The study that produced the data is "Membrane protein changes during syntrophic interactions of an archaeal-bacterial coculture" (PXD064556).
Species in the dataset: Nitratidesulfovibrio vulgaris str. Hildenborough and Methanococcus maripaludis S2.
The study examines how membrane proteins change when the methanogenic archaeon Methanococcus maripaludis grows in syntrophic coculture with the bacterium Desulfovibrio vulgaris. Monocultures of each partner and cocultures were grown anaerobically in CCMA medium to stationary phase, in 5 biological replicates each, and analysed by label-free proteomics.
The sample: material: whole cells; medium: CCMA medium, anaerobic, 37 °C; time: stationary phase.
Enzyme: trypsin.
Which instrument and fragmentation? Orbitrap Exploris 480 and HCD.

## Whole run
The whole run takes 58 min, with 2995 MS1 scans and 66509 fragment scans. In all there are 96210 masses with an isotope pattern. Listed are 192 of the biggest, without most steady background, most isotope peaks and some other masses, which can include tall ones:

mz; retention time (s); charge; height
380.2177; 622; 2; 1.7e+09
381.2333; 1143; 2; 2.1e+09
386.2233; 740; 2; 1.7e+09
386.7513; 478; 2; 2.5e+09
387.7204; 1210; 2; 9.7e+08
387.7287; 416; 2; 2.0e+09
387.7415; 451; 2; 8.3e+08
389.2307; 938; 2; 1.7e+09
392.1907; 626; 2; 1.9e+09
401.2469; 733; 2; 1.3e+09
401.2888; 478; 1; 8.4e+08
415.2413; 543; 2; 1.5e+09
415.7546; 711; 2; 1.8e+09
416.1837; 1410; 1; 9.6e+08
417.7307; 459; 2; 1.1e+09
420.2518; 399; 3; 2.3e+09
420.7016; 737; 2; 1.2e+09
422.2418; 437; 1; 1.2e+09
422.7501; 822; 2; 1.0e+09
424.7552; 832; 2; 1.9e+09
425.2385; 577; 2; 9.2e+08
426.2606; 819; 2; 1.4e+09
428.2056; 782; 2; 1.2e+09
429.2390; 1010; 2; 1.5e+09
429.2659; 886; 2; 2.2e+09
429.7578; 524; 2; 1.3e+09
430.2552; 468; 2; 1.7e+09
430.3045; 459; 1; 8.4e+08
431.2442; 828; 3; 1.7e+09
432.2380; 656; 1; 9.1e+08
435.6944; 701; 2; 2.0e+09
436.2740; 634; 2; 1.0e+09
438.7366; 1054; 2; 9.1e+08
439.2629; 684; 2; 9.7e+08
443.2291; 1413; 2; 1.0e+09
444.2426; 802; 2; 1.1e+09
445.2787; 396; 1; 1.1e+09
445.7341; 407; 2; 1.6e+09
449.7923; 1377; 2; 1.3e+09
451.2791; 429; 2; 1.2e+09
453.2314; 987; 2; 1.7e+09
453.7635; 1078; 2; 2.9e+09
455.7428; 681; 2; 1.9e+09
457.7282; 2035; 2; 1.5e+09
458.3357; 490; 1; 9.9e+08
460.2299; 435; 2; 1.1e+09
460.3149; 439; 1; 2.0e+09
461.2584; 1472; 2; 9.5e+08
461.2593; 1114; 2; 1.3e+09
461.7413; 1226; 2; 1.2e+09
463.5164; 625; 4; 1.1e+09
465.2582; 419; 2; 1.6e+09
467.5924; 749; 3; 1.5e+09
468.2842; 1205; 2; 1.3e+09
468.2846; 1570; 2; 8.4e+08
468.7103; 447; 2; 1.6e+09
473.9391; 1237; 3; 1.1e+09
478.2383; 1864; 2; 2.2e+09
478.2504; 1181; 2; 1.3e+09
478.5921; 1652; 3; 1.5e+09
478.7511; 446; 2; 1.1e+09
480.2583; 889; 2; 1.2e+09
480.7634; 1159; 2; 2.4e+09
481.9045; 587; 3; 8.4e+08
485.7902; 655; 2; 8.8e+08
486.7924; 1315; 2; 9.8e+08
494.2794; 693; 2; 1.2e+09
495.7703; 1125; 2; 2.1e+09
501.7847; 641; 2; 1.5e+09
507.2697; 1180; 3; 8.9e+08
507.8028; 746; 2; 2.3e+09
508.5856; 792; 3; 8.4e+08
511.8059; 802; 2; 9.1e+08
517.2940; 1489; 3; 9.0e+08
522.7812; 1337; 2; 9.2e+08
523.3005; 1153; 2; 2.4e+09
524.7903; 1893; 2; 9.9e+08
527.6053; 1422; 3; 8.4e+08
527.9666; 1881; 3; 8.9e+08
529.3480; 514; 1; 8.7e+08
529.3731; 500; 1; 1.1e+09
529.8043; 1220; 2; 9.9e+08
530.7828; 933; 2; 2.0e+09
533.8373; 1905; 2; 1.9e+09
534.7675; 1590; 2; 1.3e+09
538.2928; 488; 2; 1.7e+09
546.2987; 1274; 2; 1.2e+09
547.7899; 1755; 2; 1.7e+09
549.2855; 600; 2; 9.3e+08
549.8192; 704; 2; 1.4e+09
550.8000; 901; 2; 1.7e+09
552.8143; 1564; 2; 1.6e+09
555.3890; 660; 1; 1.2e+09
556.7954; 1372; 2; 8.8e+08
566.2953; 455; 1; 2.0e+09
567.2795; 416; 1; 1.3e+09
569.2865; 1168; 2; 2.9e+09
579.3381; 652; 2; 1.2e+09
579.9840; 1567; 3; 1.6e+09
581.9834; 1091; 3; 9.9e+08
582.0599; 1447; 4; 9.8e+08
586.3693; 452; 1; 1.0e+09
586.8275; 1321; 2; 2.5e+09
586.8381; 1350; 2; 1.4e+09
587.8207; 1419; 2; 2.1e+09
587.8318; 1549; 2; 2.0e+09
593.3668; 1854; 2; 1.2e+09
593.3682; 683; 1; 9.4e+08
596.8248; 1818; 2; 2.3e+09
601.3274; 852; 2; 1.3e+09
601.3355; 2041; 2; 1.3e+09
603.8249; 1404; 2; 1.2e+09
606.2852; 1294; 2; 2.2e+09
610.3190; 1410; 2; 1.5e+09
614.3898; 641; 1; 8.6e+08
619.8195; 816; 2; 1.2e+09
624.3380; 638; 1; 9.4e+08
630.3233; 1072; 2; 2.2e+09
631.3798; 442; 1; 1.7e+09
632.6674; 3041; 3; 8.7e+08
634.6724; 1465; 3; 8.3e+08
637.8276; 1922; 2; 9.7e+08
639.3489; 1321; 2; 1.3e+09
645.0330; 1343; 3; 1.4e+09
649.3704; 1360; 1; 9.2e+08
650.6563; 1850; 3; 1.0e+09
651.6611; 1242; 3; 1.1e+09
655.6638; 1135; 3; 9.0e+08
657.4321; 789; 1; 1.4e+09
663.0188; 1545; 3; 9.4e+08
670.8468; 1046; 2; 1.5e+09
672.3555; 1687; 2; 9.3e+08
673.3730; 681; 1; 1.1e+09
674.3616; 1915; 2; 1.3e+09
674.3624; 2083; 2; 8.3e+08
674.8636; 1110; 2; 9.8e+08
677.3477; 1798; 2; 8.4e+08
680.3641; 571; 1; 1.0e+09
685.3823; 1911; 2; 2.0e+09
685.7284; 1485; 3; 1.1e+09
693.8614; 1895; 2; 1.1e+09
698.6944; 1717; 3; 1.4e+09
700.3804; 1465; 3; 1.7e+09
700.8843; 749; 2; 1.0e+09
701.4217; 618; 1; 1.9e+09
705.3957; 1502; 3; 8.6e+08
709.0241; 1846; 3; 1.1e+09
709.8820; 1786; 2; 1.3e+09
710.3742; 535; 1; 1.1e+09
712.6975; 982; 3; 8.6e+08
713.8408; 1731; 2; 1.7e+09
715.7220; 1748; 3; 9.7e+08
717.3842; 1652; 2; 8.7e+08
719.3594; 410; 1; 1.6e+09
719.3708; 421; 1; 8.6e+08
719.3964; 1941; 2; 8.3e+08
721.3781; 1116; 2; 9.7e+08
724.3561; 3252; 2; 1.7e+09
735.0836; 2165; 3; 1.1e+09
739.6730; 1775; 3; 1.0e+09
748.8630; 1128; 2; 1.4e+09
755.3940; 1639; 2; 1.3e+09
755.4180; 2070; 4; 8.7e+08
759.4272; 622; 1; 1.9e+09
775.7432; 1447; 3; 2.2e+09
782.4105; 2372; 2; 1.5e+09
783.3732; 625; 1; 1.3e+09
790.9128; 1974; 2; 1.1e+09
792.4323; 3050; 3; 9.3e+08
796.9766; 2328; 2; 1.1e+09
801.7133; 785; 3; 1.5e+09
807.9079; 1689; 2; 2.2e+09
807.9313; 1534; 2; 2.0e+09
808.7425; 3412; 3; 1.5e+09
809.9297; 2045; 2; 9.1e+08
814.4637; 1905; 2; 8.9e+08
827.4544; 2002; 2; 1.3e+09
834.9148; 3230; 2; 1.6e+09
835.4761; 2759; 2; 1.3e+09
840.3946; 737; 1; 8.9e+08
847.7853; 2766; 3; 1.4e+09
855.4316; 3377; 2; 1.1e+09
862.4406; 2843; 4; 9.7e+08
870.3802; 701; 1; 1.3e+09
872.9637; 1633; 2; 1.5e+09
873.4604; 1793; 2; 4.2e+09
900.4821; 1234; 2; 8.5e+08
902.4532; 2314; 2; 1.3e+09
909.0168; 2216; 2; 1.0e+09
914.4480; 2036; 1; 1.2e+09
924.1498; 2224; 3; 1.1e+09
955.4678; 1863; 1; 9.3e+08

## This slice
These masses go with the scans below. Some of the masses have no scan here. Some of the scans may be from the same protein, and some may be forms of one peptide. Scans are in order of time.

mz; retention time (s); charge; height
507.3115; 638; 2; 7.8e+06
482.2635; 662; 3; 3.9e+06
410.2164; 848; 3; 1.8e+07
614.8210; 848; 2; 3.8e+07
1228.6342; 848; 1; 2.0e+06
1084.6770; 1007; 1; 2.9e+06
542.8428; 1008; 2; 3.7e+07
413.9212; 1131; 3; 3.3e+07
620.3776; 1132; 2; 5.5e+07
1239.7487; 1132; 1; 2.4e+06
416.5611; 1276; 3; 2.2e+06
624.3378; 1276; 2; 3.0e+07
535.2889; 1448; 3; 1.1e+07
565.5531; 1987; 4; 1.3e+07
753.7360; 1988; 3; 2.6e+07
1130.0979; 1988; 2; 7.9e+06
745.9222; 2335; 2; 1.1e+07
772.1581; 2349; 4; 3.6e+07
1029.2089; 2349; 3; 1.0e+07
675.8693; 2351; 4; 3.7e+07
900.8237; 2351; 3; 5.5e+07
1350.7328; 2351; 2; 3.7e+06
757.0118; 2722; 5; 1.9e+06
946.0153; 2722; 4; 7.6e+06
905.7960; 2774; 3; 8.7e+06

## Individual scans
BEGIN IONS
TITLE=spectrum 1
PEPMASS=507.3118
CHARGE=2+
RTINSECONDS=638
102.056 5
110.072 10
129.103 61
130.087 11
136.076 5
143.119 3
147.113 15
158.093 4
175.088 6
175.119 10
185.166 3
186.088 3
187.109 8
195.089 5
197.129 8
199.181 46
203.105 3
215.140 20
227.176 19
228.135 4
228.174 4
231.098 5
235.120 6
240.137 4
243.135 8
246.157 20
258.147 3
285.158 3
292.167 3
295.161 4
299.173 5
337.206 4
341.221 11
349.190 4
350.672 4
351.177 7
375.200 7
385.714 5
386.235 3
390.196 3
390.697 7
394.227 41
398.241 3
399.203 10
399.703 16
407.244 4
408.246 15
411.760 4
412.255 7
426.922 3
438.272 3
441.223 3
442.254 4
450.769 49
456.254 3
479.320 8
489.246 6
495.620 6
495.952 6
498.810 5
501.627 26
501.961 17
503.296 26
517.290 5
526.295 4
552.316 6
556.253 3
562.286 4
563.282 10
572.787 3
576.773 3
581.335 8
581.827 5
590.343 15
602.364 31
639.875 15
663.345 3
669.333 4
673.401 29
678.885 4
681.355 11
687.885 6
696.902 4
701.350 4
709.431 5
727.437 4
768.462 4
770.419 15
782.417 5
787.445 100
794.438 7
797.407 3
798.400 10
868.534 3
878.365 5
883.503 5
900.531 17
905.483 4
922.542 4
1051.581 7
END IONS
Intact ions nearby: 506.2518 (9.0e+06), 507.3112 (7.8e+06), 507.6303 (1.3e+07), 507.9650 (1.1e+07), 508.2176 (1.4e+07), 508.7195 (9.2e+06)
First choice: ILNAVKEAR (prob. 99%)
Peak labels: [(102.056, "imm(E)"), (158.093, "y1-NH3"), (175.119, "y1"), (186.088, "internal NA"), (199.181, "a2"), (227.176, "b2"), (228.135, "internal LN"), (240.137, "internal KE-H2O"), (246.157, "y2"), (258.147, "internal KE"), (285.158, "internal NAV"), (299.173, "internal LNA"), (337.206, "y6++"), (341.221, "b3"), (375.200, "y3"), (385.714, "y7-NH3++"), (394.227, "y7++"), (398.241, "internal LNAV"), (412.255, "b4"), (442.254, "y8-NH3++"), (450.769, "y8++"), (503.296, "y4"), (602.364, "y5"), (673.401, "y6"), (768.462, "b7"), (770.419, "y7-NH3"), (787.445, "y7"), (883.503, "y8-NH3"), (900.531, "y8")]
Probably co-isolated: ELVKEKIENYKK (3+), giving y1 147.113, b2 243.135, y3 438.272, y4 552.316, y5 681.355, b6 727.437, y7 922.542, y8 1051.581

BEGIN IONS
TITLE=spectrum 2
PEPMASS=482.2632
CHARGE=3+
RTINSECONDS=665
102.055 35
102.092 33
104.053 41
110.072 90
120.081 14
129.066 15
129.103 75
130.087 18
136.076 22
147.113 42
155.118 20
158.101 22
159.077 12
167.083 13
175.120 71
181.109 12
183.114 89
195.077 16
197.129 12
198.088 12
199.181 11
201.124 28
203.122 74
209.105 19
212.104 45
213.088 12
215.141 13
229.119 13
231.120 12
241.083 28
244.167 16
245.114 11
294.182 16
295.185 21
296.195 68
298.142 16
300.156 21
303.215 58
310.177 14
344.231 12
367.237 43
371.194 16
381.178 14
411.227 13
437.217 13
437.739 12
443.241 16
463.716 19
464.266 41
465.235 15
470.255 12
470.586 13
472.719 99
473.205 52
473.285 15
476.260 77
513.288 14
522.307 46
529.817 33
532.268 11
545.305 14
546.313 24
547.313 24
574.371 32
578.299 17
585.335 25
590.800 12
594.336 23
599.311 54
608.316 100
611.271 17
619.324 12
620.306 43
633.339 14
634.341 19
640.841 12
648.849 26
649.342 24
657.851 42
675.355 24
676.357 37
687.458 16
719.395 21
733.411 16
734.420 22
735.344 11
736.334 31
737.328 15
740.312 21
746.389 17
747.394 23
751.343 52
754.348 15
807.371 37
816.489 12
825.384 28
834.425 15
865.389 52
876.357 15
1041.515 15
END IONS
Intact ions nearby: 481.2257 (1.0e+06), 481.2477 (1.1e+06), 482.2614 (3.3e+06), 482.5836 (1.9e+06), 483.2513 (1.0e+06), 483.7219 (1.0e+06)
First choice: QEELEELGKNKK (prob. 90%)
Peak labels: [(102.055, "imm(E)"), (129.103, "y1-H2O"), (130.087, "y1-NH3"), (147.113, "y1"), (241.083, "b2-NH3"), (344.231, "y6++"), (464.266, "y8-H2O++"), (476.260, "precursor-H2O+++"), (529.817, "y9++"), (574.371, "y5"), (585.335, "y10-H2O++"), (594.336, "y10++"), (611.271, "b5-H2O"), (687.458, "y6"), (740.312, "b6-H2O"), (816.489, "y7")]

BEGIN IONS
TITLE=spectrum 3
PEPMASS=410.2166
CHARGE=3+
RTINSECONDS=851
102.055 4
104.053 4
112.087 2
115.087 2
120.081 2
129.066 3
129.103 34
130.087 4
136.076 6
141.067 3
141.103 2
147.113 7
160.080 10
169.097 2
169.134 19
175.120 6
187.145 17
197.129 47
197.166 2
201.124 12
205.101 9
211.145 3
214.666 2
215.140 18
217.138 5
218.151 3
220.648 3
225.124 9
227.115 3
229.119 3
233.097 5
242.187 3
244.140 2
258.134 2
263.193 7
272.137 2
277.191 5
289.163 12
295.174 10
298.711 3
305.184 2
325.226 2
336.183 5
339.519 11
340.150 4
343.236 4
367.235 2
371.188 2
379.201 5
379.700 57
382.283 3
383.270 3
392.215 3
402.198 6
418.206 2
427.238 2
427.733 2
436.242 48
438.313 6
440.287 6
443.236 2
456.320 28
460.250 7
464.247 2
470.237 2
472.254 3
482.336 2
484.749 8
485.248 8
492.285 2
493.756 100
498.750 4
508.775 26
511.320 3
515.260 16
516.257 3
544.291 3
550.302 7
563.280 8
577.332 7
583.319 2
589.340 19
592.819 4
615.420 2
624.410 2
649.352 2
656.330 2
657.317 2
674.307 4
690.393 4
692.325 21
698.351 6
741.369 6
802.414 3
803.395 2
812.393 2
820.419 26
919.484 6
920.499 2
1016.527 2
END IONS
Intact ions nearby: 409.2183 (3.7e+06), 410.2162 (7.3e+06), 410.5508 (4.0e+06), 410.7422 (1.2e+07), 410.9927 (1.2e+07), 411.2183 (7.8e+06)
First choice: ELDLSRPENR (prob. 99%)
Peak labels: [(102.055, "a1"), (112.087, "imm(R-NH3)"), (175.120, "y1"), (215.140, "a2"), (225.124, "b2-H2O"), (258.134, "y4++"), (272.137, "y2-NH3"), (289.163, "y2"), (336.183, "y5++"), (340.150, "b3-H2O"), (371.188, "y6-NH3++"), (379.700, "y6++"), (418.206, "y3"), (427.238, "y7-H2O++"), (427.733, "y7-NH3++"), (436.242, "y7++"), (470.237, "internal SRPE"), (472.254, "internal DLSR"), (484.749, "y8-H2O++"), (485.248, "y8-NH3++"), (493.756, "y8++"), (515.260, "y4"), (550.302, "y9++"), (741.369, "y6-NH3")]
Probably co-isolated: TIKLPAPVKEGNSSAK (4+), giving y1 147.113, y2 218.151, y3 305.184, b3 343.236, y4 392.215, b4 456.320, y6 563.280, b6 624.410, y7 692.325, y8 820.419, y9 919.484

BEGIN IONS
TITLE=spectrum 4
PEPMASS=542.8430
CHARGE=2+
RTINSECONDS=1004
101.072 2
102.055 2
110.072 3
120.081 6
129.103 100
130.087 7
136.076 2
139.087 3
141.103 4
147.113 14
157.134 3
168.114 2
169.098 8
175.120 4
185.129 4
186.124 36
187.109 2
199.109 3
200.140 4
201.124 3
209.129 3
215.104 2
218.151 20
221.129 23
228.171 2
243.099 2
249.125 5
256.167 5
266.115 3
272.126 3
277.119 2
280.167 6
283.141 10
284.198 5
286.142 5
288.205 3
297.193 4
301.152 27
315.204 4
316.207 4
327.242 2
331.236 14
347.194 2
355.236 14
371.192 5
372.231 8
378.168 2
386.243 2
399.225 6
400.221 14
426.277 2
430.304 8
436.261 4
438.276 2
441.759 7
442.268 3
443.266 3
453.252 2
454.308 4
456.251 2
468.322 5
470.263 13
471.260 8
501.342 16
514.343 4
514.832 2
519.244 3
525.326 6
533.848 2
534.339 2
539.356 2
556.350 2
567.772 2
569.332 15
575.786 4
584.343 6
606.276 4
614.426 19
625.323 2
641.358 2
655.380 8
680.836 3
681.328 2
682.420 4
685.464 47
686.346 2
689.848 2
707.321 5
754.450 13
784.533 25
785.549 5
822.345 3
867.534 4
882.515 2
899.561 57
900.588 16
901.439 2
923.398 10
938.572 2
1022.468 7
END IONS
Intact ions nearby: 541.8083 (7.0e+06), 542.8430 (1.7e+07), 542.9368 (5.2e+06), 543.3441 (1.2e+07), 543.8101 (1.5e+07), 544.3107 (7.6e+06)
First choice: GKDVAIAVIAK (prob. 99%)
Peak labels: [(129.103, "y1-H2O"), (130.087, "y1-NH3"), (147.113, "y1"), (157.134, "internal AI-CO"), (168.114, "b2-H2O"), (169.098, "b2-NH3"), (185.129, "internal AI"), (186.124, "b2"), (187.109, "internal DV-CO"), (200.140, "y2-H2O"), (201.124, "y2-NH3"), (215.104, "internal DV"), (218.151, "y2"), (256.167, "internal AIA"), (283.141, "b3-H2O"), (284.198, "internal VAI"), (286.142, "internal DVA"), (301.152, "b3"), (331.236, "y3"), (355.236, "internal VAIA"), (399.225, "internal DVAI"), (400.221, "b4"), (430.304, "y4"), (443.266, "a5"), (453.252, "b5-H2O"), (471.260, "b5"), (501.342, "y5"), (556.350, "a6"), (584.343, "b6"), (614.426, "y6"), (655.380, "b7"), (685.464, "y7"), (754.450, "b8"), (784.533, "y8"), (867.534, "b9"), (899.561, "y9"), (938.572, "b10")]
Probably co-isolated: TFEVKVTDTSGDEAK (3+), giving b2 249.125, y3 347.194, b3 378.168, y5 519.244, y6 606.276, y7 707.321, y9 923.398, y10 1022.468

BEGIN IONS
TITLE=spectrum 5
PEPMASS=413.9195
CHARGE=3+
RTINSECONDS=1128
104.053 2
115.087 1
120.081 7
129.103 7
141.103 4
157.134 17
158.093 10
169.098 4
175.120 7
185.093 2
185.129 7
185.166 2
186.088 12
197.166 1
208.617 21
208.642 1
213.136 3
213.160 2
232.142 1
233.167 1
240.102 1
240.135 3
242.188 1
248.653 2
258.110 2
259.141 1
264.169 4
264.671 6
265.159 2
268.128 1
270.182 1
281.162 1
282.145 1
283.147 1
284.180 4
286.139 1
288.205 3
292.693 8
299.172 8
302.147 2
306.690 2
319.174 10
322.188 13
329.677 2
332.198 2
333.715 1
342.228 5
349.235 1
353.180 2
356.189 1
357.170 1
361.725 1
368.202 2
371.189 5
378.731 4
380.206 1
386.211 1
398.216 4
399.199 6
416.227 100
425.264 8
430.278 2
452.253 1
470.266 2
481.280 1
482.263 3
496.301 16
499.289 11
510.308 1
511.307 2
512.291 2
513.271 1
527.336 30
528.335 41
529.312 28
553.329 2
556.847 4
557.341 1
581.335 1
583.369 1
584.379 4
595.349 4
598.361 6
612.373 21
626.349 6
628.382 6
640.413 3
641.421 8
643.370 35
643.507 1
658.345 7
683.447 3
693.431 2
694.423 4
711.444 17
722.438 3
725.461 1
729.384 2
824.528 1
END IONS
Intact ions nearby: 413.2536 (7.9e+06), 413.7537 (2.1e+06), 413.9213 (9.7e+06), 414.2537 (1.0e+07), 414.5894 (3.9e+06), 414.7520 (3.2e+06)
First choice: LKEQIVLPSGR (prob. 99%)
Peak labels: [(158.093, "y1-NH3"), (175.120, "y1"), (185.093, "internal PS"), (185.166, "internal IV-CO"), (208.617, "y4++"), (213.160, "internal IV"), (232.142, "y2"), (242.188, "b2"), (258.110, "internal EQ"), (265.159, "y5++"), (302.147, "y3-NH3"), (306.690, "b5++"), (319.174, "y3"), (398.216, "y4-H2O"), (399.199, "y4-NH3"), (416.227, "y4"), (470.266, "internal EQIV"), (481.280, "b4-H2O"), (482.263, "b4-NH3"), (496.301, "b9-NH3++"), (499.289, "b4"), (529.312, "y5"), (584.379, "a5"), (595.349, "b5-NH3"), (612.373, "b5"), (628.382, "y6"), (683.447, "a6"), (693.431, "b6-H2O"), (694.423, "b6-NH3"), (711.444, "b6"), (824.528, "b7")]
Probably co-isolated: NALPALAR (2+), giving b2 186.088, b3 299.172, y4 430.278, y5 527.336, y6 640.413

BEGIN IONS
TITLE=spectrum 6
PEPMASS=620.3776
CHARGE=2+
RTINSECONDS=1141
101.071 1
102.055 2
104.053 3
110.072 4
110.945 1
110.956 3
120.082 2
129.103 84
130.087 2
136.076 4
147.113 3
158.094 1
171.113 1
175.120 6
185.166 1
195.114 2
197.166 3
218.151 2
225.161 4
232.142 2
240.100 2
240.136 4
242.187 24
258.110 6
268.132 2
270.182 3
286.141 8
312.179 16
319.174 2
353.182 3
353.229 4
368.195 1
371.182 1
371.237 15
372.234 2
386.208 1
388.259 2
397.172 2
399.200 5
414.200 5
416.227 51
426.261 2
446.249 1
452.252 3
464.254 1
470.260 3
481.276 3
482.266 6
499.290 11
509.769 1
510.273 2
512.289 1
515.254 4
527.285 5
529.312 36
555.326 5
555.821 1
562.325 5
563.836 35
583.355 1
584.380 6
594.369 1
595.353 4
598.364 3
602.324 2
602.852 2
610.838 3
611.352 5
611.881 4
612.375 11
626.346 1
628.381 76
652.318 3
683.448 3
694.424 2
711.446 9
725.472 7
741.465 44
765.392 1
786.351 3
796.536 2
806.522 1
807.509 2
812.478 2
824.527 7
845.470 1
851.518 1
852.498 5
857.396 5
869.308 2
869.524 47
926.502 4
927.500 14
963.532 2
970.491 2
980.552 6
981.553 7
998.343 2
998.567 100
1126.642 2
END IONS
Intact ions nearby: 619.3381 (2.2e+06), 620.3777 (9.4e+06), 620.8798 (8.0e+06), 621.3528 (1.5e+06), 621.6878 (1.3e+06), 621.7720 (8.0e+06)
The same neutral mass as scan 5, in a different charge state and at about the same time. Shared peaks include scan 5's b6, b7, y1, y2, y3, y4, y5 and y6.
First choice: LKEQIVLPSGR (prob. 99%)
Peak labels: [(101.071, "imm(Q)"), (102.055, "imm(E)"), (158.094, "y1-NH3"), (175.120, "y1"), (225.161, "b2-NH3"), (232.142, "y2"), (240.100, "internal EQ-H2O"), (242.187, "b2"), (258.110, "internal EQ"), (319.174, "y3"), (368.195, "internal KEQ-H2O"), (371.237, "y7++"), (386.208, "internal KEQ"), (399.200, "y4-NH3"), (416.227, "y4"), (426.261, "y8-H2O++"), (470.260, "internal EQIV"), (481.276, "b4-H2O"), (482.266, "b4-NH3"), (499.290, "b4"), (512.289, "y5-NH3"), (529.312, "y5"), (555.326, "y10-NH3++"), (563.836, "y10++"), (584.380, "a5"), (594.369, "b5-H2O"), (595.353, "b5-NH3"), (611.352, "y6-NH3"), (612.375, "b5"), (628.381, "y6"), (683.448, "a6"), (711.446, "b6"), (741.465, "y7"), (796.536, "a7"), (806.522, "b7-H2O"), (807.509, "b7-NH3"), (824.527, "b7"), (851.518, "y8-H2O"), (852.498, "y8-NH3"), (869.524, "y8"), (980.552, "y9-H2O"), (981.553, "y9-H2O M+1"), (998.567, "y9")]

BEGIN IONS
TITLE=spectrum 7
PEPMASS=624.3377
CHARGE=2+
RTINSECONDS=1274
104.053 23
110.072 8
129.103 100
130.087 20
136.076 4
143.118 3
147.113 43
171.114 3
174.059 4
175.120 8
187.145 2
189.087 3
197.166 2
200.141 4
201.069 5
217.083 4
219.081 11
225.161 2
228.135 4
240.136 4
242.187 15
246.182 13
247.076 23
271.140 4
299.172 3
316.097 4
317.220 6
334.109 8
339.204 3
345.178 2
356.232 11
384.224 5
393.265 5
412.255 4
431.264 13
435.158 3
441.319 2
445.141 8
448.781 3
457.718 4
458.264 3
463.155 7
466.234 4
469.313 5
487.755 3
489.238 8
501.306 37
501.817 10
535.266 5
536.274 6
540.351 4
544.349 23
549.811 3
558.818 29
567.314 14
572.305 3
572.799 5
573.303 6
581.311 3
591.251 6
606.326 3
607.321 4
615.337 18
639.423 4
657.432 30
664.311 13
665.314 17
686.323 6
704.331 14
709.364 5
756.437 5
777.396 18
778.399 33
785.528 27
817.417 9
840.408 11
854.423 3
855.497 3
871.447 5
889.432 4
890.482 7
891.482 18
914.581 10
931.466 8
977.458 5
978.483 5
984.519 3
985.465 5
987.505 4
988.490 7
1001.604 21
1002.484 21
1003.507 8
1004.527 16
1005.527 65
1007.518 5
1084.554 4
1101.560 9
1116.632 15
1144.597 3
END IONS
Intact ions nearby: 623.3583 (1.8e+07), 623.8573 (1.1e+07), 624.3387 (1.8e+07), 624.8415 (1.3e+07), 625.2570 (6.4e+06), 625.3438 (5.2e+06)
First choice: MDSEKILNAVK (prob. 99%)
Peak labels: [(104.053, "imm(M)"), (129.103, "y1-H2O"), (130.087, "y1-NH3"), (143.118, "internal AV-CO"), (147.113, "y1"), (171.114, "internal AV"), (189.087, "internal SE-CO"), (200.141, "internal LN-CO"), (217.083, "internal SE"), (219.081, "a2"), (228.135, "internal LN"), (246.182, "y2"), (247.076, "b2"), (299.172, "internal LNA"), (316.097, "b3-H2O"), (317.220, "y3"), (334.109, "b3"), (345.178, "internal SEK"), (393.265, "y7++"), (412.255, "internal ILNA"), (431.264, "y4"), (435.158, "a4"), (445.141, "b4-H2O"), (448.781, "y8-H2O++"), (457.718, "b8-NH3++"), (458.264, "internal SEKI"), (463.155, "b4"), (466.234, "b8++"), (501.306, "y9++"), (544.349, "y5"), (549.811, "y10-H2O++"), (558.818, "y10++"), (591.251, "b5"), (615.337, "precursor-H2O++"), (657.432, "y6"), (686.323, "b6-H2O"), (704.331, "b6"), (785.528, "y7"), (817.417, "b7"), (931.466, "b8"), (985.465, "b9-NH3"), (1001.604, "y9"), (1101.560, "b10"), (1116.632, "y10")]
Probably co-isolated: LKNIIETMQR (2+), giving y1 175.120, b2 242.187, b3 356.232, b4 469.313, y4 535.266, y5 664.311, y6 777.396, y7 890.482, y8 1004.527

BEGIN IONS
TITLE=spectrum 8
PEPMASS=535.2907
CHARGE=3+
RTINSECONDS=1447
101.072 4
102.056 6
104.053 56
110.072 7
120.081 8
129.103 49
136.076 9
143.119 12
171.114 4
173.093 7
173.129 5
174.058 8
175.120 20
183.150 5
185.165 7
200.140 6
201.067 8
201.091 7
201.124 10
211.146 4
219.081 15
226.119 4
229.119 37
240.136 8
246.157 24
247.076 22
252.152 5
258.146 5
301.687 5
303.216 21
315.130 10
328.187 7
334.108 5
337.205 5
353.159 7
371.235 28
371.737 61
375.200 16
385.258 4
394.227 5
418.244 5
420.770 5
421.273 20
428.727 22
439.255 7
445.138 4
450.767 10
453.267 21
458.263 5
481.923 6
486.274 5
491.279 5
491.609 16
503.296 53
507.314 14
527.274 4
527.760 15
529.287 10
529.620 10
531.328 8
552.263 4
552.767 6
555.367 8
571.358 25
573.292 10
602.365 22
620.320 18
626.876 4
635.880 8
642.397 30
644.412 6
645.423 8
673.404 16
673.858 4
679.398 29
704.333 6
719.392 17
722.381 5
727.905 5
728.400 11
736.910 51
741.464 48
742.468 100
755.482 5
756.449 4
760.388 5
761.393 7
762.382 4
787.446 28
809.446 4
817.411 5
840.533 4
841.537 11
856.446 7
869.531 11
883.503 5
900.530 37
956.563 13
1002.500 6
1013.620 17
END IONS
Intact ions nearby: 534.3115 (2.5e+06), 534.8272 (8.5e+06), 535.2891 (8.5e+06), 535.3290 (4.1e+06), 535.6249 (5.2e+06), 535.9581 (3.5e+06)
Against scan 7, the neutral mass is about 356.19 Da heavier. The peaks in common include scan 7's b2, b3, b6 and b7. Shifted by that mass: that scan's y1 to 503.296 (y4 here), y2 to 602.365 (y5 here), y3 to 673.404 (y6 here), y4 to 787.446 (y7 here), y5 to 900.530 (y8 here).
First choice: MDSEKILNAVKEAR (prob. 99%)
Peak labels: [(102.056, "imm(E)"), (104.053, "imm(M)"), (143.119, "internal AV-CO"), (171.114, "internal AV"), (175.120, "y1"), (219.081, "a2"), (240.136, "internal EK-H2O"), (246.157, "y2"), (247.076, "b2"), (252.152, "y4++"), (258.146, "internal EK"), (301.687, "y5++"), (334.108, "b3"), (337.205, "y6++"), (375.200, "y3"), (394.227, "y7++"), (445.138, "b4-H2O"), (450.767, "y8++"), (453.267, "y12+++"), (458.263, "internal SEKI"), (486.274, "y4-NH3"), (491.609, "y13+++"), (503.296, "y4"), (507.314, "y9++"), (529.287, "precursor-H2O+++"), (529.620, "precursor-H2O+++ M+1"), (571.358, "y10++"), (602.365, "y5"), (626.876, "y11-H2O++"), (635.880, "y11++"), (673.404, "y6"), (679.398, "y12++"), (704.333, "b6"), (727.905, "y13-H2O++"), (728.400, "y13-NH3++"), (736.910, "y13++"), (787.446, "y7"), (817.411, "b7"), (883.503, "y8-NH3"), (900.530, "y8"), (1002.500, "b9"), (1013.620, "y9")]
Probably co-isolated: IDVPLIDKR (2+), giving b2 229.119, y2 303.216, b3 328.187, y3 418.244, y4 531.328, y5 644.412, y6 741.464, y7 840.533

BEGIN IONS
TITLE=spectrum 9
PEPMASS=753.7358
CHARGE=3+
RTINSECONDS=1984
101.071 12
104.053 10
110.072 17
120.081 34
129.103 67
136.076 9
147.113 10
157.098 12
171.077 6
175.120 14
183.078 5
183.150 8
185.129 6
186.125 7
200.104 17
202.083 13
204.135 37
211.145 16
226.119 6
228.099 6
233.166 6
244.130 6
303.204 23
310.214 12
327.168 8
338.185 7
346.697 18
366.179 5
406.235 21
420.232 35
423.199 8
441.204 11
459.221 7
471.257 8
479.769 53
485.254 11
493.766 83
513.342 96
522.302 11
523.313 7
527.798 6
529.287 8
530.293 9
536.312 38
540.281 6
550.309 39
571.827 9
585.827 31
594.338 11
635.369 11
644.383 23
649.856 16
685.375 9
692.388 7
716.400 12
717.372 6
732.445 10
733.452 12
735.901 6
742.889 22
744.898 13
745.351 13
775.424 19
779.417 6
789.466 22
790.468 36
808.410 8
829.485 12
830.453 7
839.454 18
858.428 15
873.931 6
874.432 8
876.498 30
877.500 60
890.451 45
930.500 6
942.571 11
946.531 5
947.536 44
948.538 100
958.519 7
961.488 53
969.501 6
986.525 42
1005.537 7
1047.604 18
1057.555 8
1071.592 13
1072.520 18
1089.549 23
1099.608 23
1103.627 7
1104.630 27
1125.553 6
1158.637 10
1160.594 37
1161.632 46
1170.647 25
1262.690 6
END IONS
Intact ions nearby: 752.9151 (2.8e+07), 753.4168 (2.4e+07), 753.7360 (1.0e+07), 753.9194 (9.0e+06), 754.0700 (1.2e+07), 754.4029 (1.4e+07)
First choice: KIANAHGFFIAQADMMPLVGK (prob. 99%)
Peak labels: [(101.071, "imm(Q)"), (104.053, "imm(M)"), (110.072, "imm(H)"), (120.081, "imm(F)"), (129.103, "y1-H2O"), (147.113, "y1"), (183.150, "internal PL-CO"), (185.129, "internal IA"), (186.125, "y2-H2O"), (200.104, "internal AQ"), (204.135, "y2"), (211.145, "internal PL"), (303.204, "y3"), (310.214, "internal PLV"), (338.185, "b7-NH3++"), (346.697, "b7++"), (420.232, "b8++"), (485.254, "b9-NH3++"), (493.766, "b9++"), (513.342, "y5"), (550.309, "b10++"), (585.827, "b11++"), (635.369, "b6"), (644.383, "y6"), (649.856, "b12++"), (685.375, "b13++"), (692.388, "b7"), (742.889, "b14++"), (775.424, "y7"), (808.410, "b15++"), (839.454, "b8"), (873.931, "b16++"), (874.432, "b16++ M+1"), (890.451, "y8"), (961.488, "y9"), (969.501, "b9-NH3"), (986.525, "b9"), (1072.520, "y10-NH3"), (1089.549, "y10"), (1099.608, "b10"), (1160.594, "y11"), (1170.647, "b11")]
Probably co-isolated: VGSTGGVASGPISFLR (2+), giving b2 157.098, y1 175.120, b3 244.130, b6 459.221, y4 522.302, y6 732.445, y7 789.466, y8 876.498, y9 947.536, y11 1103.627

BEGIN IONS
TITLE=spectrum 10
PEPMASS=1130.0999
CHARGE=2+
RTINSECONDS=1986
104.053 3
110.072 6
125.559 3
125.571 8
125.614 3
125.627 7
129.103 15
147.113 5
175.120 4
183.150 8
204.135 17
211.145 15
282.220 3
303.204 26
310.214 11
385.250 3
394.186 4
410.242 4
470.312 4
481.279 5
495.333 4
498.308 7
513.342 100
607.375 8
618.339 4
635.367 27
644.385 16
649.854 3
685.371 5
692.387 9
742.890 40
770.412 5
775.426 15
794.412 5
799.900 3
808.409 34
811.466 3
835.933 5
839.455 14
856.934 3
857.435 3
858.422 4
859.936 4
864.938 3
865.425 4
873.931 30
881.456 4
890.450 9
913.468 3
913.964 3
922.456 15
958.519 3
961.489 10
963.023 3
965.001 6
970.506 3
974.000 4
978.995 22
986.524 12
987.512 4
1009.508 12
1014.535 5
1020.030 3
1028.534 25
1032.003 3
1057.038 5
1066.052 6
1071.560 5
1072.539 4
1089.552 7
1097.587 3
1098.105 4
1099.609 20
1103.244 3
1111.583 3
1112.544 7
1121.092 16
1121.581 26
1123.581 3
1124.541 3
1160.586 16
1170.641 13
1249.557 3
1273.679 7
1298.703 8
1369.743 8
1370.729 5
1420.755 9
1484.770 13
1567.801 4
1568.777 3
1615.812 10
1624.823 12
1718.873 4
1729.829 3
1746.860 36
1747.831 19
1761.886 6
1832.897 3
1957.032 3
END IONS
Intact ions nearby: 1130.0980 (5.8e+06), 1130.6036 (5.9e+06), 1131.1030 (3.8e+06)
Same neutral mass as scan 9, in a different charge state and at about the same time. The peaks in common include scan 9's y3, y5, y6, y7, y8, y9, y10 and y11.
First choice: KIANAHGFFIAQADMMPLVGK (prob. 99%)
Peak labels: [(104.053, "imm(M)"), (110.072, "imm(H)"), (129.103, "y1-H2O"), (147.113, "y1"), (183.150, "internal PL-CO"), (204.135, "y2"), (211.145, "internal PL"), (303.204, "y3"), (310.214, "internal PLV"), (394.186, "internal ANAH"), (410.242, "b4-NH3"), (470.312, "a5"), (481.279, "b5-NH3"), (498.308, "b5"), (513.342, "y5"), (618.339, "b6-NH3"), (635.367, "b6"), (644.385, "y6"), (649.854, "b12++"), (685.371, "b13++"), (692.387, "b7"), (742.890, "b14++"), (775.426, "y7"), (799.900, "b15-NH3++"), (808.409, "b15++"), (811.466, "a8"), (839.455, "b8"), (865.425, "b16-NH3++"), (873.931, "b16++"), (881.456, "y16++"), (890.450, "y8"), (922.456, "b17++"), (961.489, "y9"), (974.000, "y18++"), (978.995, "b18++"), (986.524, "b9"), (1009.508, "y19++"), (1020.030, "b19-NH3++"), (1028.534, "b19++"), (1057.038, "b20++"), (1066.052, "y20++"), (1089.552, "y10"), (1099.609, "b10"), (1121.092, "precursor-H2O++"), (1121.581, "precursor-NH3++"), (1160.586, "y11"), (1170.641, "b11"), (1273.679, "y12"), (1298.703, "b12"), (1369.743, "b13"), (1420.755, "y13"), (1484.770, "b14"), (1567.801, "y14"), (1615.812, "b15"), (1624.823, "y15"), (1729.829, "b16-NH3"), (1746.860, "b16"), (1761.886, "y16")]

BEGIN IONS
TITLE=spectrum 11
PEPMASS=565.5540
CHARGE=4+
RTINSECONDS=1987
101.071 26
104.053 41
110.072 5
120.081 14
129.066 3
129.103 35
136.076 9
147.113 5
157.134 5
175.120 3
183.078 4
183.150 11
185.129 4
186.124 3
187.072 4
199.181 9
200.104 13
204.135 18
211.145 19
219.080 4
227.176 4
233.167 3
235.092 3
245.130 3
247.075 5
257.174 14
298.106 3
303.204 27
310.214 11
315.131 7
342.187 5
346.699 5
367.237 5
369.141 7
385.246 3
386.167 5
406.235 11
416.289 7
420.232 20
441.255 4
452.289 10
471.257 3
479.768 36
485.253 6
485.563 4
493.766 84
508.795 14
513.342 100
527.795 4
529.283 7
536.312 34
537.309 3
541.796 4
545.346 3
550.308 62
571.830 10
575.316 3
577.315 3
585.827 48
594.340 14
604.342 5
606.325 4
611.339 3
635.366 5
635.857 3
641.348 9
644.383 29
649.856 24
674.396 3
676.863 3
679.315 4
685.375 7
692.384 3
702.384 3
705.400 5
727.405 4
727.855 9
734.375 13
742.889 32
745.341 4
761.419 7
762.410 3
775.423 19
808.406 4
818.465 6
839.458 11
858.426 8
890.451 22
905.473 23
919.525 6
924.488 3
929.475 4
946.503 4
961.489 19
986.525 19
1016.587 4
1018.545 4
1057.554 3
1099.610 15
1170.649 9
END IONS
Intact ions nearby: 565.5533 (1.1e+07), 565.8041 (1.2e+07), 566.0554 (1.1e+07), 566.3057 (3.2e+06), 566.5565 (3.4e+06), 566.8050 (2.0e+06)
The same neutral mass as scan 9, in a different charge state and at about the same time. Shared peaks include scan 9's y1, y2, y3, y5, y6, y7, y8 and y9.
First choice: KIANAHGFFIAQADMMPLVGK (prob. 99%)
Peak labels: [(101.071, "imm(Q)"), (104.053, "imm(M)"), (110.072, "imm(H)"), (120.081, "imm(F)"), (129.103, "y1-H2O"), (147.113, "y1"), (157.134, "internal IA-CO"), (183.150, "internal PL-CO"), (185.129, "internal IA"), (186.124, "y2-H2O"), (187.072, "internal AD"), (200.104, "internal AQ"), (204.135, "y2"), (211.145, "internal PL"), (219.080, "internal DM-CO"), (247.075, "internal DM"), (257.174, "y5++"), (303.204, "y3"), (310.214, "internal PLV"), (315.131, "internal QAD"), (342.187, "internal MPL"), (346.699, "b7++"), (367.237, "internal PLVG"), (386.167, "internal AQAD"), (416.289, "y4"), (420.232, "b8++"), (441.255, "internal MPLV"), (485.253, "b9-NH3++"), (493.766, "b9++"), (513.342, "y5"), (541.796, "b10-NH3++"), (550.308, "b10++"), (577.315, "b11-NH3++"), (585.827, "b11++"), (635.366, "b6"), (641.348, "b12-NH3++"), (644.383, "y6"), (649.856, "b12++"), (676.863, "b13-NH3++"), (685.375, "b13++"), (692.384, "b7"), (734.375, "b14-NH3++"), (742.889, "b14++"), (775.423, "y7"), (808.406, "b15++"), (839.458, "b8"), (890.451, "y8"), (961.489, "y9"), (986.525, "b9"), (1099.610, "b10"), (1170.649, "b11")]

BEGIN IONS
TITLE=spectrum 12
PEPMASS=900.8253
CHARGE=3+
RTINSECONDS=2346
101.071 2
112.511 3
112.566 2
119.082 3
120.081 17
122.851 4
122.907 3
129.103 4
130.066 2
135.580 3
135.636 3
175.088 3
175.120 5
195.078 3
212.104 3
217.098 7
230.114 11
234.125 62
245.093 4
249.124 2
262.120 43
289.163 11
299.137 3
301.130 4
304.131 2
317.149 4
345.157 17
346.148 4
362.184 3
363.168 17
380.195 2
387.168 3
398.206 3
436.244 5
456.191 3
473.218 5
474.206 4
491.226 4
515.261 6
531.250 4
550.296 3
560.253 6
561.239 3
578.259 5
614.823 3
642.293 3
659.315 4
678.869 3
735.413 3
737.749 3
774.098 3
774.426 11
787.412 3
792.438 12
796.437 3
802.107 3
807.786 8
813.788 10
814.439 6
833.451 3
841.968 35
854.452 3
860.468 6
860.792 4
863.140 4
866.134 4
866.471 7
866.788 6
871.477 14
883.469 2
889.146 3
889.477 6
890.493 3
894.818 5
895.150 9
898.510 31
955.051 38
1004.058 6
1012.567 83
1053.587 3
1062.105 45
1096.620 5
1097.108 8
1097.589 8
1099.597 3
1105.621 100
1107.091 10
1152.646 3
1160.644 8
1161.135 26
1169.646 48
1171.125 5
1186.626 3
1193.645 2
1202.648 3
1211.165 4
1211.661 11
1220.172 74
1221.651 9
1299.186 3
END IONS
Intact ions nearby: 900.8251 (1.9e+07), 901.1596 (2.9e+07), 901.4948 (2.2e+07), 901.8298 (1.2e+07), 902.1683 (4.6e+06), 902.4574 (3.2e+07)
Relative to scan 3, the neutral mass is about 1471.83 Da heavier. Shared peaks include scan 3's y1, y2, y4, y7++ and y9++.
First choice: NFTQSVDLIVNLKELDLSRPENR (prob. 99%)
Peak labels: [(101.071, "imm(Q)"), (120.081, "imm(F)"), (175.120, "y1"), (212.104, "internal TQ-H2O"), (230.114, "internal TQ"), (234.125, "a2"), (245.093, "b2-NH3"), (249.124, "y4-H2O++"), (262.120, "b2"), (289.163, "y2"), (299.137, "internal TQS-H2O"), (317.149, "internal TQS"), (345.157, "b3-H2O"), (363.168, "b3"), (436.244, "y7++"), (473.218, "b4-H2O"), (474.206, "b4-NH3"), (491.226, "b4"), (515.261, "y4"), (550.296, "y9++"), (560.253, "b5-H2O"), (561.239, "b5-NH3"), (578.259, "b5"), (614.823, "y10++"), (659.315, "b6-H2O"), (678.869, "y11++"), (735.413, "y12++"), (792.438, "y13++"), (813.788, "y21+++"), (833.451, "y14-NH3++"), (841.968, "y14++"), (854.452, "y7-NH3"), (871.477, "y7"), (894.818, "precursor-H2O+++"), (895.150, "precursor-NH3+++"), (898.510, "y15++"), (955.051, "y16++"), (1004.058, "y17-NH3++"), (1012.567, "y17++"), (1053.587, "y18-NH3++"), (1062.105, "y18++"), (1096.620, "y19-H2O++"), (1097.108, "y19-NH3++"), (1099.597, "y9"), (1105.621, "y19++"), (1160.644, "y20-H2O++"), (1161.135, "y20-NH3++"), (1169.646, "y20++"), (1211.165, "y21-H2O++"), (1211.661, "y21-NH3++"), (1220.172, "y21++")]

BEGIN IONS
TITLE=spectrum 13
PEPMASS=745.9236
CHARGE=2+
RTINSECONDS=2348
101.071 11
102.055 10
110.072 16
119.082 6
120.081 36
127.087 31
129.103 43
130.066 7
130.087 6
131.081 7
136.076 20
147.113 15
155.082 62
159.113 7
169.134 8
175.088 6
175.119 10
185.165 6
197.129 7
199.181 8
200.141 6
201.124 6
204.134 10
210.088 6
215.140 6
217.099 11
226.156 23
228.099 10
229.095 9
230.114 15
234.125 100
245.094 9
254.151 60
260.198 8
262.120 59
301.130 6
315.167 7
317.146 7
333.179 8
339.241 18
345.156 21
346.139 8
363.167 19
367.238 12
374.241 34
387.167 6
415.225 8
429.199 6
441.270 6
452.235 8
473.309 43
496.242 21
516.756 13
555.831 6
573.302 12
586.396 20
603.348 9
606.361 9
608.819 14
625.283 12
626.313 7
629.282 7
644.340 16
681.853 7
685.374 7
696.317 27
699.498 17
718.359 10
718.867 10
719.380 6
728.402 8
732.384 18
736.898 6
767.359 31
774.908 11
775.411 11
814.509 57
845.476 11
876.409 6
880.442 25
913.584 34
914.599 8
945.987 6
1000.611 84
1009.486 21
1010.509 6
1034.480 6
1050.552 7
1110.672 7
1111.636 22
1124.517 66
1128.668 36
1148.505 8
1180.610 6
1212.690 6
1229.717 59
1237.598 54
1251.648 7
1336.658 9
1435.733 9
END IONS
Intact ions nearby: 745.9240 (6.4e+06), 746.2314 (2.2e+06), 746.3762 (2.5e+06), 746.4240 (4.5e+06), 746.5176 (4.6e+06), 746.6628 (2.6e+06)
First choice: NFTQSVDLIVNLK (prob. 99%)
Peak labels: [(101.071, "imm(Q)"), (120.081, "imm(F)"), (129.103, "y1-H2O"), (130.087, "y1-NH3"), (147.113, "y1"), (230.114, "internal TQ"), (234.125, "a2"), (245.094, "b2-NH3"), (260.198, "y2"), (262.120, "b2"), (315.167, "internal QSV"), (317.146, "internal TQS"), (345.156, "b3-H2O"), (346.139, "b3-NH3"), (363.167, "b3"), (374.241, "y3"), (441.270, "internal VDLI"), (473.309, "y4"), (555.831, "y10-H2O++"), (586.396, "y5"), (606.361, "y11-H2O++"), (814.509, "y7"), (913.584, "y8"), (1000.611, "y9"), (1111.636, "y10-NH3"), (1128.668, "y10"), (1212.690, "y11-NH3"), (1229.717, "y11")]

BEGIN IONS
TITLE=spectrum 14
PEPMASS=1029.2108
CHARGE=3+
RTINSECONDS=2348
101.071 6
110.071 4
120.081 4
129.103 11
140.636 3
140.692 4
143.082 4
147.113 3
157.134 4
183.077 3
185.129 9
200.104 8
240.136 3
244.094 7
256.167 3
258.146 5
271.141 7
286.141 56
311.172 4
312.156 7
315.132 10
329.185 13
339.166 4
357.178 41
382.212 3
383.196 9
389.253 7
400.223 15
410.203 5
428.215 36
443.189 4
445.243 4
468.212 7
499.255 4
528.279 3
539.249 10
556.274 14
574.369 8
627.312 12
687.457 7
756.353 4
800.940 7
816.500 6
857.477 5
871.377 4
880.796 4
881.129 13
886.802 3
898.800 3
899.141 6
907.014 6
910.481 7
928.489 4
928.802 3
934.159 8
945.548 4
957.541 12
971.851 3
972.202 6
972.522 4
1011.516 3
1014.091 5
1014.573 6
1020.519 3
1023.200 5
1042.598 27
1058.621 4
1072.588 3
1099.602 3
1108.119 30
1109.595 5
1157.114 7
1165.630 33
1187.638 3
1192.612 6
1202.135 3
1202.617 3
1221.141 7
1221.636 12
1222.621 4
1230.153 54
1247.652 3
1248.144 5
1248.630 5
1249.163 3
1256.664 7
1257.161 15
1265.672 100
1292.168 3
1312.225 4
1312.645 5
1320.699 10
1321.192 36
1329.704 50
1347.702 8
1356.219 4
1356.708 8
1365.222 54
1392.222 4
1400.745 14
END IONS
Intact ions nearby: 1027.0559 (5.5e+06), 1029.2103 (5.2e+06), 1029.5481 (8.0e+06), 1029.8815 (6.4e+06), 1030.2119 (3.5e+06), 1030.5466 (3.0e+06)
Against scan 2, this peptide measures about 1640.84 Da heavier. Recurring here: scan 2's y1, y5, y6 and y7.
First choice: GDLAAQAEDMGLTVIRQEELEELGKNKK (prob. 99%)
Peak labels: [(101.071, "imm(Q)"), (129.103, "y1-H2O"), (143.082, "internal AA"), (147.113, "y1"), (157.134, "internal LA-CO"), (185.129, "internal LA"), (200.104, "internal AQ"), (256.167, "internal LAA"), (258.146, "a3"), (271.141, "internal AAQ"), (286.141, "b3"), (329.185, "a4"), (339.166, "b4-H2O"), (357.178, "b4"), (389.253, "y3"), (400.223, "a5"), (410.203, "b5-H2O"), (428.215, "b5"), (528.279, "a6"), (539.249, "b6-NH3"), (556.274, "b6"), (574.369, "y5"), (627.312, "b7"), (687.457, "y6"), (756.353, "b8"), (800.940, "y13++"), (816.500, "y7"), (857.477, "y14++"), (871.377, "b9"), (907.014, "y15++"), (934.159, "y25+++"), (945.548, "y8"), (957.541, "y16++"), (971.851, "y26+++"), (1014.091, "y17++"), (1023.200, "precursor-H2O+++"), (1042.598, "y18++"), (1058.621, "y9"), (1099.602, "y19-NH3++"), (1108.119, "y19++"), (1157.114, "y20-NH3++"), (1165.630, "y20++"), (1221.141, "y21-H2O++"), (1221.636, "y21-NH3++"), (1230.153, "y21++"), (1256.664, "y22-H2O++"), (1257.161, "y22-NH3++"), (1265.672, "y22++"), (1320.699, "y23-H2O++"), (1321.192, "y23-NH3++"), (1329.704, "y23++"), (1356.219, "y24-H2O++"), (1356.708, "y24-NH3++"), (1365.222, "y24++"), (1392.222, "y25-NH3++"), (1400.745, "y25++")]

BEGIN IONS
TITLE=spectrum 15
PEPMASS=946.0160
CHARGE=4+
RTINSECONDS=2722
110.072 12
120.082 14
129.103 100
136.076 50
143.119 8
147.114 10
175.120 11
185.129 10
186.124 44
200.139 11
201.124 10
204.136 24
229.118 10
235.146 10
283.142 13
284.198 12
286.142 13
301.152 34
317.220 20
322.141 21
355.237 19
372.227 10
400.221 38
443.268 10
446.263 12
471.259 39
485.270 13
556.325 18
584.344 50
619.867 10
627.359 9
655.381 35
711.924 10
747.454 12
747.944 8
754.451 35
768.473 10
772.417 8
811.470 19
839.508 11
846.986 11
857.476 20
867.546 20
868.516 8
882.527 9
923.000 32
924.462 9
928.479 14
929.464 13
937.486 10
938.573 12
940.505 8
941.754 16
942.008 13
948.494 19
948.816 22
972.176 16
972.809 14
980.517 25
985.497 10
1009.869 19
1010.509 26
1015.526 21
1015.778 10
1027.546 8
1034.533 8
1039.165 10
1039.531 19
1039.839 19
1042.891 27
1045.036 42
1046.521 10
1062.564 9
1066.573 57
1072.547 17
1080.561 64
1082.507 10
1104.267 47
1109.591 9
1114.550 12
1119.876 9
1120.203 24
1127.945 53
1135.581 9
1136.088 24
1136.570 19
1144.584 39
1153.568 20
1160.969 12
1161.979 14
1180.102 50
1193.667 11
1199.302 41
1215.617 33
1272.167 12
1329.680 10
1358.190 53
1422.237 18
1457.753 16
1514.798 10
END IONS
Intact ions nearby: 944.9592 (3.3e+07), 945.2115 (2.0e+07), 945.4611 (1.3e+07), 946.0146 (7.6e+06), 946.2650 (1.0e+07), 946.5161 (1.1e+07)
Against scan 4, this peptide measures about 2696.36 Da heavier. Recurring here: that scan's b4, b5, b6, b7, b8, b9, b10 and y1.
First choice: GKDVAIAVIAKGDLAAQAEDMGLTVIRQEELEELGK (prob. 99%)
Peak labels: [(129.103, "y1-H2O"), (147.114, "y1"), (185.129, "internal AI"), (186.124, "b2"), (200.139, "internal AK"), (201.124, "internal TV"), (204.136, "y2"), (229.118, "internal DL"), (283.142, "b3-H2O"), (284.198, "internal VAI"), (286.142, "internal DVA"), (301.152, "b3"), (317.220, "y3"), (355.237, "internal VAIA"), (372.227, "a4"), (400.221, "b4"), (446.263, "y4"), (471.259, "b5"), (584.344, "b6"), (619.867, "b13++"), (655.381, "b7"), (711.924, "b15++"), (754.451, "b8"), (772.417, "y13++"), (811.470, "b17++"), (846.986, "b18++"), (857.476, "y15++"), (867.546, "b9"), (923.000, "y16++"), (928.479, "y8-H2O"), (938.573, "b10"), (941.754, "precursor-NH3++++"), (942.008, "precursor-NH3++++ M+1"), (948.494, "y26+++"), (972.176, "y27+++"), (980.517, "y17++"), (1009.869, "y28+++"), (1042.891, "y29+++"), (1045.036, "y18++"), (1066.573, "y30+++"), (1080.561, "y19++"), (1104.267, "y31+++"), (1127.945, "y32+++"), (1135.581, "y20-H2O++"), (1136.088, "y20-H2O++ M+1"), (1144.584, "y20++"), (1160.969, "y33+++"), (1180.102, "y21++"), (1199.302, "y34+++"), (1215.617, "y22++"), (1272.167, "y23++"), (1329.680, "y24++"), (1358.190, "y25++"), (1422.237, "y26++"), (1457.753, "y27++")]

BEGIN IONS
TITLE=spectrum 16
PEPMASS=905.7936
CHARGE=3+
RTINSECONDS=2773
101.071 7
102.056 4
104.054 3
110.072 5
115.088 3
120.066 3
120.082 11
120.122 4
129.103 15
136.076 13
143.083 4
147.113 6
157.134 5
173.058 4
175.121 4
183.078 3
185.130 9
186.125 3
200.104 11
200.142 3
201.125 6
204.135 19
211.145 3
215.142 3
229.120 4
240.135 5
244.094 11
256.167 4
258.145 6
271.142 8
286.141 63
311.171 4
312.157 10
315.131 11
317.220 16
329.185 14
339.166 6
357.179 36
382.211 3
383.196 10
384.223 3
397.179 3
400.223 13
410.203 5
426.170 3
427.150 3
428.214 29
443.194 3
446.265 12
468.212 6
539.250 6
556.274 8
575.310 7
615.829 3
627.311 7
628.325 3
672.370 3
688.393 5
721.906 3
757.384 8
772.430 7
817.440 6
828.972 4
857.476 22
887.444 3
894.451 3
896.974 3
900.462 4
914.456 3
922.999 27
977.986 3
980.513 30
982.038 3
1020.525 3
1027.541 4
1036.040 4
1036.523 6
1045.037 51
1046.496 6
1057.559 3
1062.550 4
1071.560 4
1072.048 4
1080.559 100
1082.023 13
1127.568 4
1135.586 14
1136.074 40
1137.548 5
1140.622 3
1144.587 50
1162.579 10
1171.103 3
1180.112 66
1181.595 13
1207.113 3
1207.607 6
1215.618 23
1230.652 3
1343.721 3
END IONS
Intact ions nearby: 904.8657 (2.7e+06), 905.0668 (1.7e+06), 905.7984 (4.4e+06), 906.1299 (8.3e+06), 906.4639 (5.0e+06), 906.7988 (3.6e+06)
Relative to scan 14, this peptide measures about 370.25 Da lighter. Shared peaks include that scan's b3, b4, b5, b6, b7 and y1. Moved by the same mass, divided by the ion's charge: scan 14's y8 to 575.310 (y5 here), y13++ to 615.829 (y10++ here), y16++ to 772.430 (y13++ here), y17++ to 828.972 (y14++ here), y18++ to 857.476 (y15++ here).
First choice: GDLAAQAEDMGLTVIRQEELEELGK (prob. 99%)
Peak labels: [(101.071, "imm(Q)"), (102.056, "imm(E)"), (104.054, "imm(M)"), (115.088, "internal AA-CO"), (129.103, "y1-H2O"), (143.083, "internal AA"), (147.113, "y1"), (157.134, "internal LA-CO"), (173.058, "b2"), (185.130, "internal LA"), (186.125, "y2-H2O"), (200.104, "internal AQ"), (201.125, "internal TV"), (204.135, "y2"), (215.142, "internal LT"), (229.120, "internal DL"), (256.167, "internal LAA"), (258.145, "a3"), (271.142, "internal AAQ"), (286.141, "b3"), (317.220, "y3"), (329.185, "a4"), (339.166, "b4-H2O"), (357.179, "b4"), (400.223, "y7-H2O++"), (410.203, "b5-H2O"), (428.214, "b5"), (446.265, "y4"), (539.250, "b6-NH3"), (556.274, "b6"), (575.310, "y5"), (615.829, "y10++"), (627.311, "b7"), (672.370, "y11++"), (688.393, "y6"), (721.906, "y12++"), (772.430, "y13++"), (817.440, "y7"), (828.972, "y14++"), (857.476, "y15++"), (922.999, "y16++"), (980.513, "y17++"), (1036.040, "y18-H2O++"), (1036.523, "y18-NH3++"), (1045.037, "y18++"), (1071.560, "y19-H2O++"), (1072.048, "y19-NH3++"), (1080.559, "y19++"), (1135.586, "y20-H2O++"), (1136.074, "y20-NH3++"), (1144.587, "y20++"), (1171.103, "y21-H2O++"), (1180.112, "y21++"), (1207.113, "y22-NH3++"), (1207.607, "y22-NH3++ M+1"), (1215.618, "y22++"), (1230.652, "y10"), (1343.721, "y11")]

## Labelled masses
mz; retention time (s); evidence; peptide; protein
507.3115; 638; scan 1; ILNAVKEAR; rpl1
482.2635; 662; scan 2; QEELEELGKNKK; rpl1
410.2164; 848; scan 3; ELDLSRPENR; rpl1
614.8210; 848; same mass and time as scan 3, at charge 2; ELDLSRPENR; rpl1
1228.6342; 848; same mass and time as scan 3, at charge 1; ELDLSRPENR; rpl1
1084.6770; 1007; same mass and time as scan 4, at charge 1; GKDVAIAVIAK; rpl1
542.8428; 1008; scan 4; GKDVAIAVIAK; rpl1
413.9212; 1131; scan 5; LKEQIVLPSGR; rpl1
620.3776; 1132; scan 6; LKEQIVLPSGR; rpl1
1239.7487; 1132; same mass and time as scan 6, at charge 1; LKEQIVLPSGR; rpl1
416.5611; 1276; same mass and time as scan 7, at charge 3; MDSEKILNAVK; rpl1
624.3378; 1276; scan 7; MDSEKILNAVK; rpl1
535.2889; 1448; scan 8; MDSEKILNAVKEAR; rpl1
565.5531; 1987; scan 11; KIANAHGFFIAQADMMPLVGK; rpl1
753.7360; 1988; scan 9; KIANAHGFFIAQADMMPLVGK; rpl1
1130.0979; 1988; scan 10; KIANAHGFFIAQADMMPLVGK; rpl1
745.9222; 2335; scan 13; NFTQSVDLIVNLK; rpl1
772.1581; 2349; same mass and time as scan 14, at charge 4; GDLAAQAEDMGLTVIRQEELEELGKNKK; rpl1
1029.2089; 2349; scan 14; GDLAAQAEDMGLTVIRQEELEELGKNKK; rpl1
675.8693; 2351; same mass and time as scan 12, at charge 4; NFTQSVDLIVNLKELDLSRPENR; rpl1
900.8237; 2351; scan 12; NFTQSVDLIVNLKELDLSRPENR; rpl1
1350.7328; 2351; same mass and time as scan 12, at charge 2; NFTQSVDLIVNLKELDLSRPENR; rpl1
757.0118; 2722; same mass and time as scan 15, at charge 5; GKDVAIAVIAKGDLAAQAEDMGLTVIRQEELEELGK; rpl1
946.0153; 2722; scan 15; GKDVAIAVIAKGDLAAQAEDMGLTVIRQEELEELGK; rpl1
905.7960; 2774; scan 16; GDLAAQAEDMGLTVIRQEELEELGK; rpl1

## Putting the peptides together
- Scans 1, 2, 3, 4, 5, 6, 7, 8, 9, 10, 11, 12, 13, 14, 15 and 16: 13 peptides of Large ribosomal subunit protein uL1 (rpl1, Q6M0L0, Methanococcus maripaludis). These scans cover residues 1-14, 21-93 and 97-117 of its 213 residues.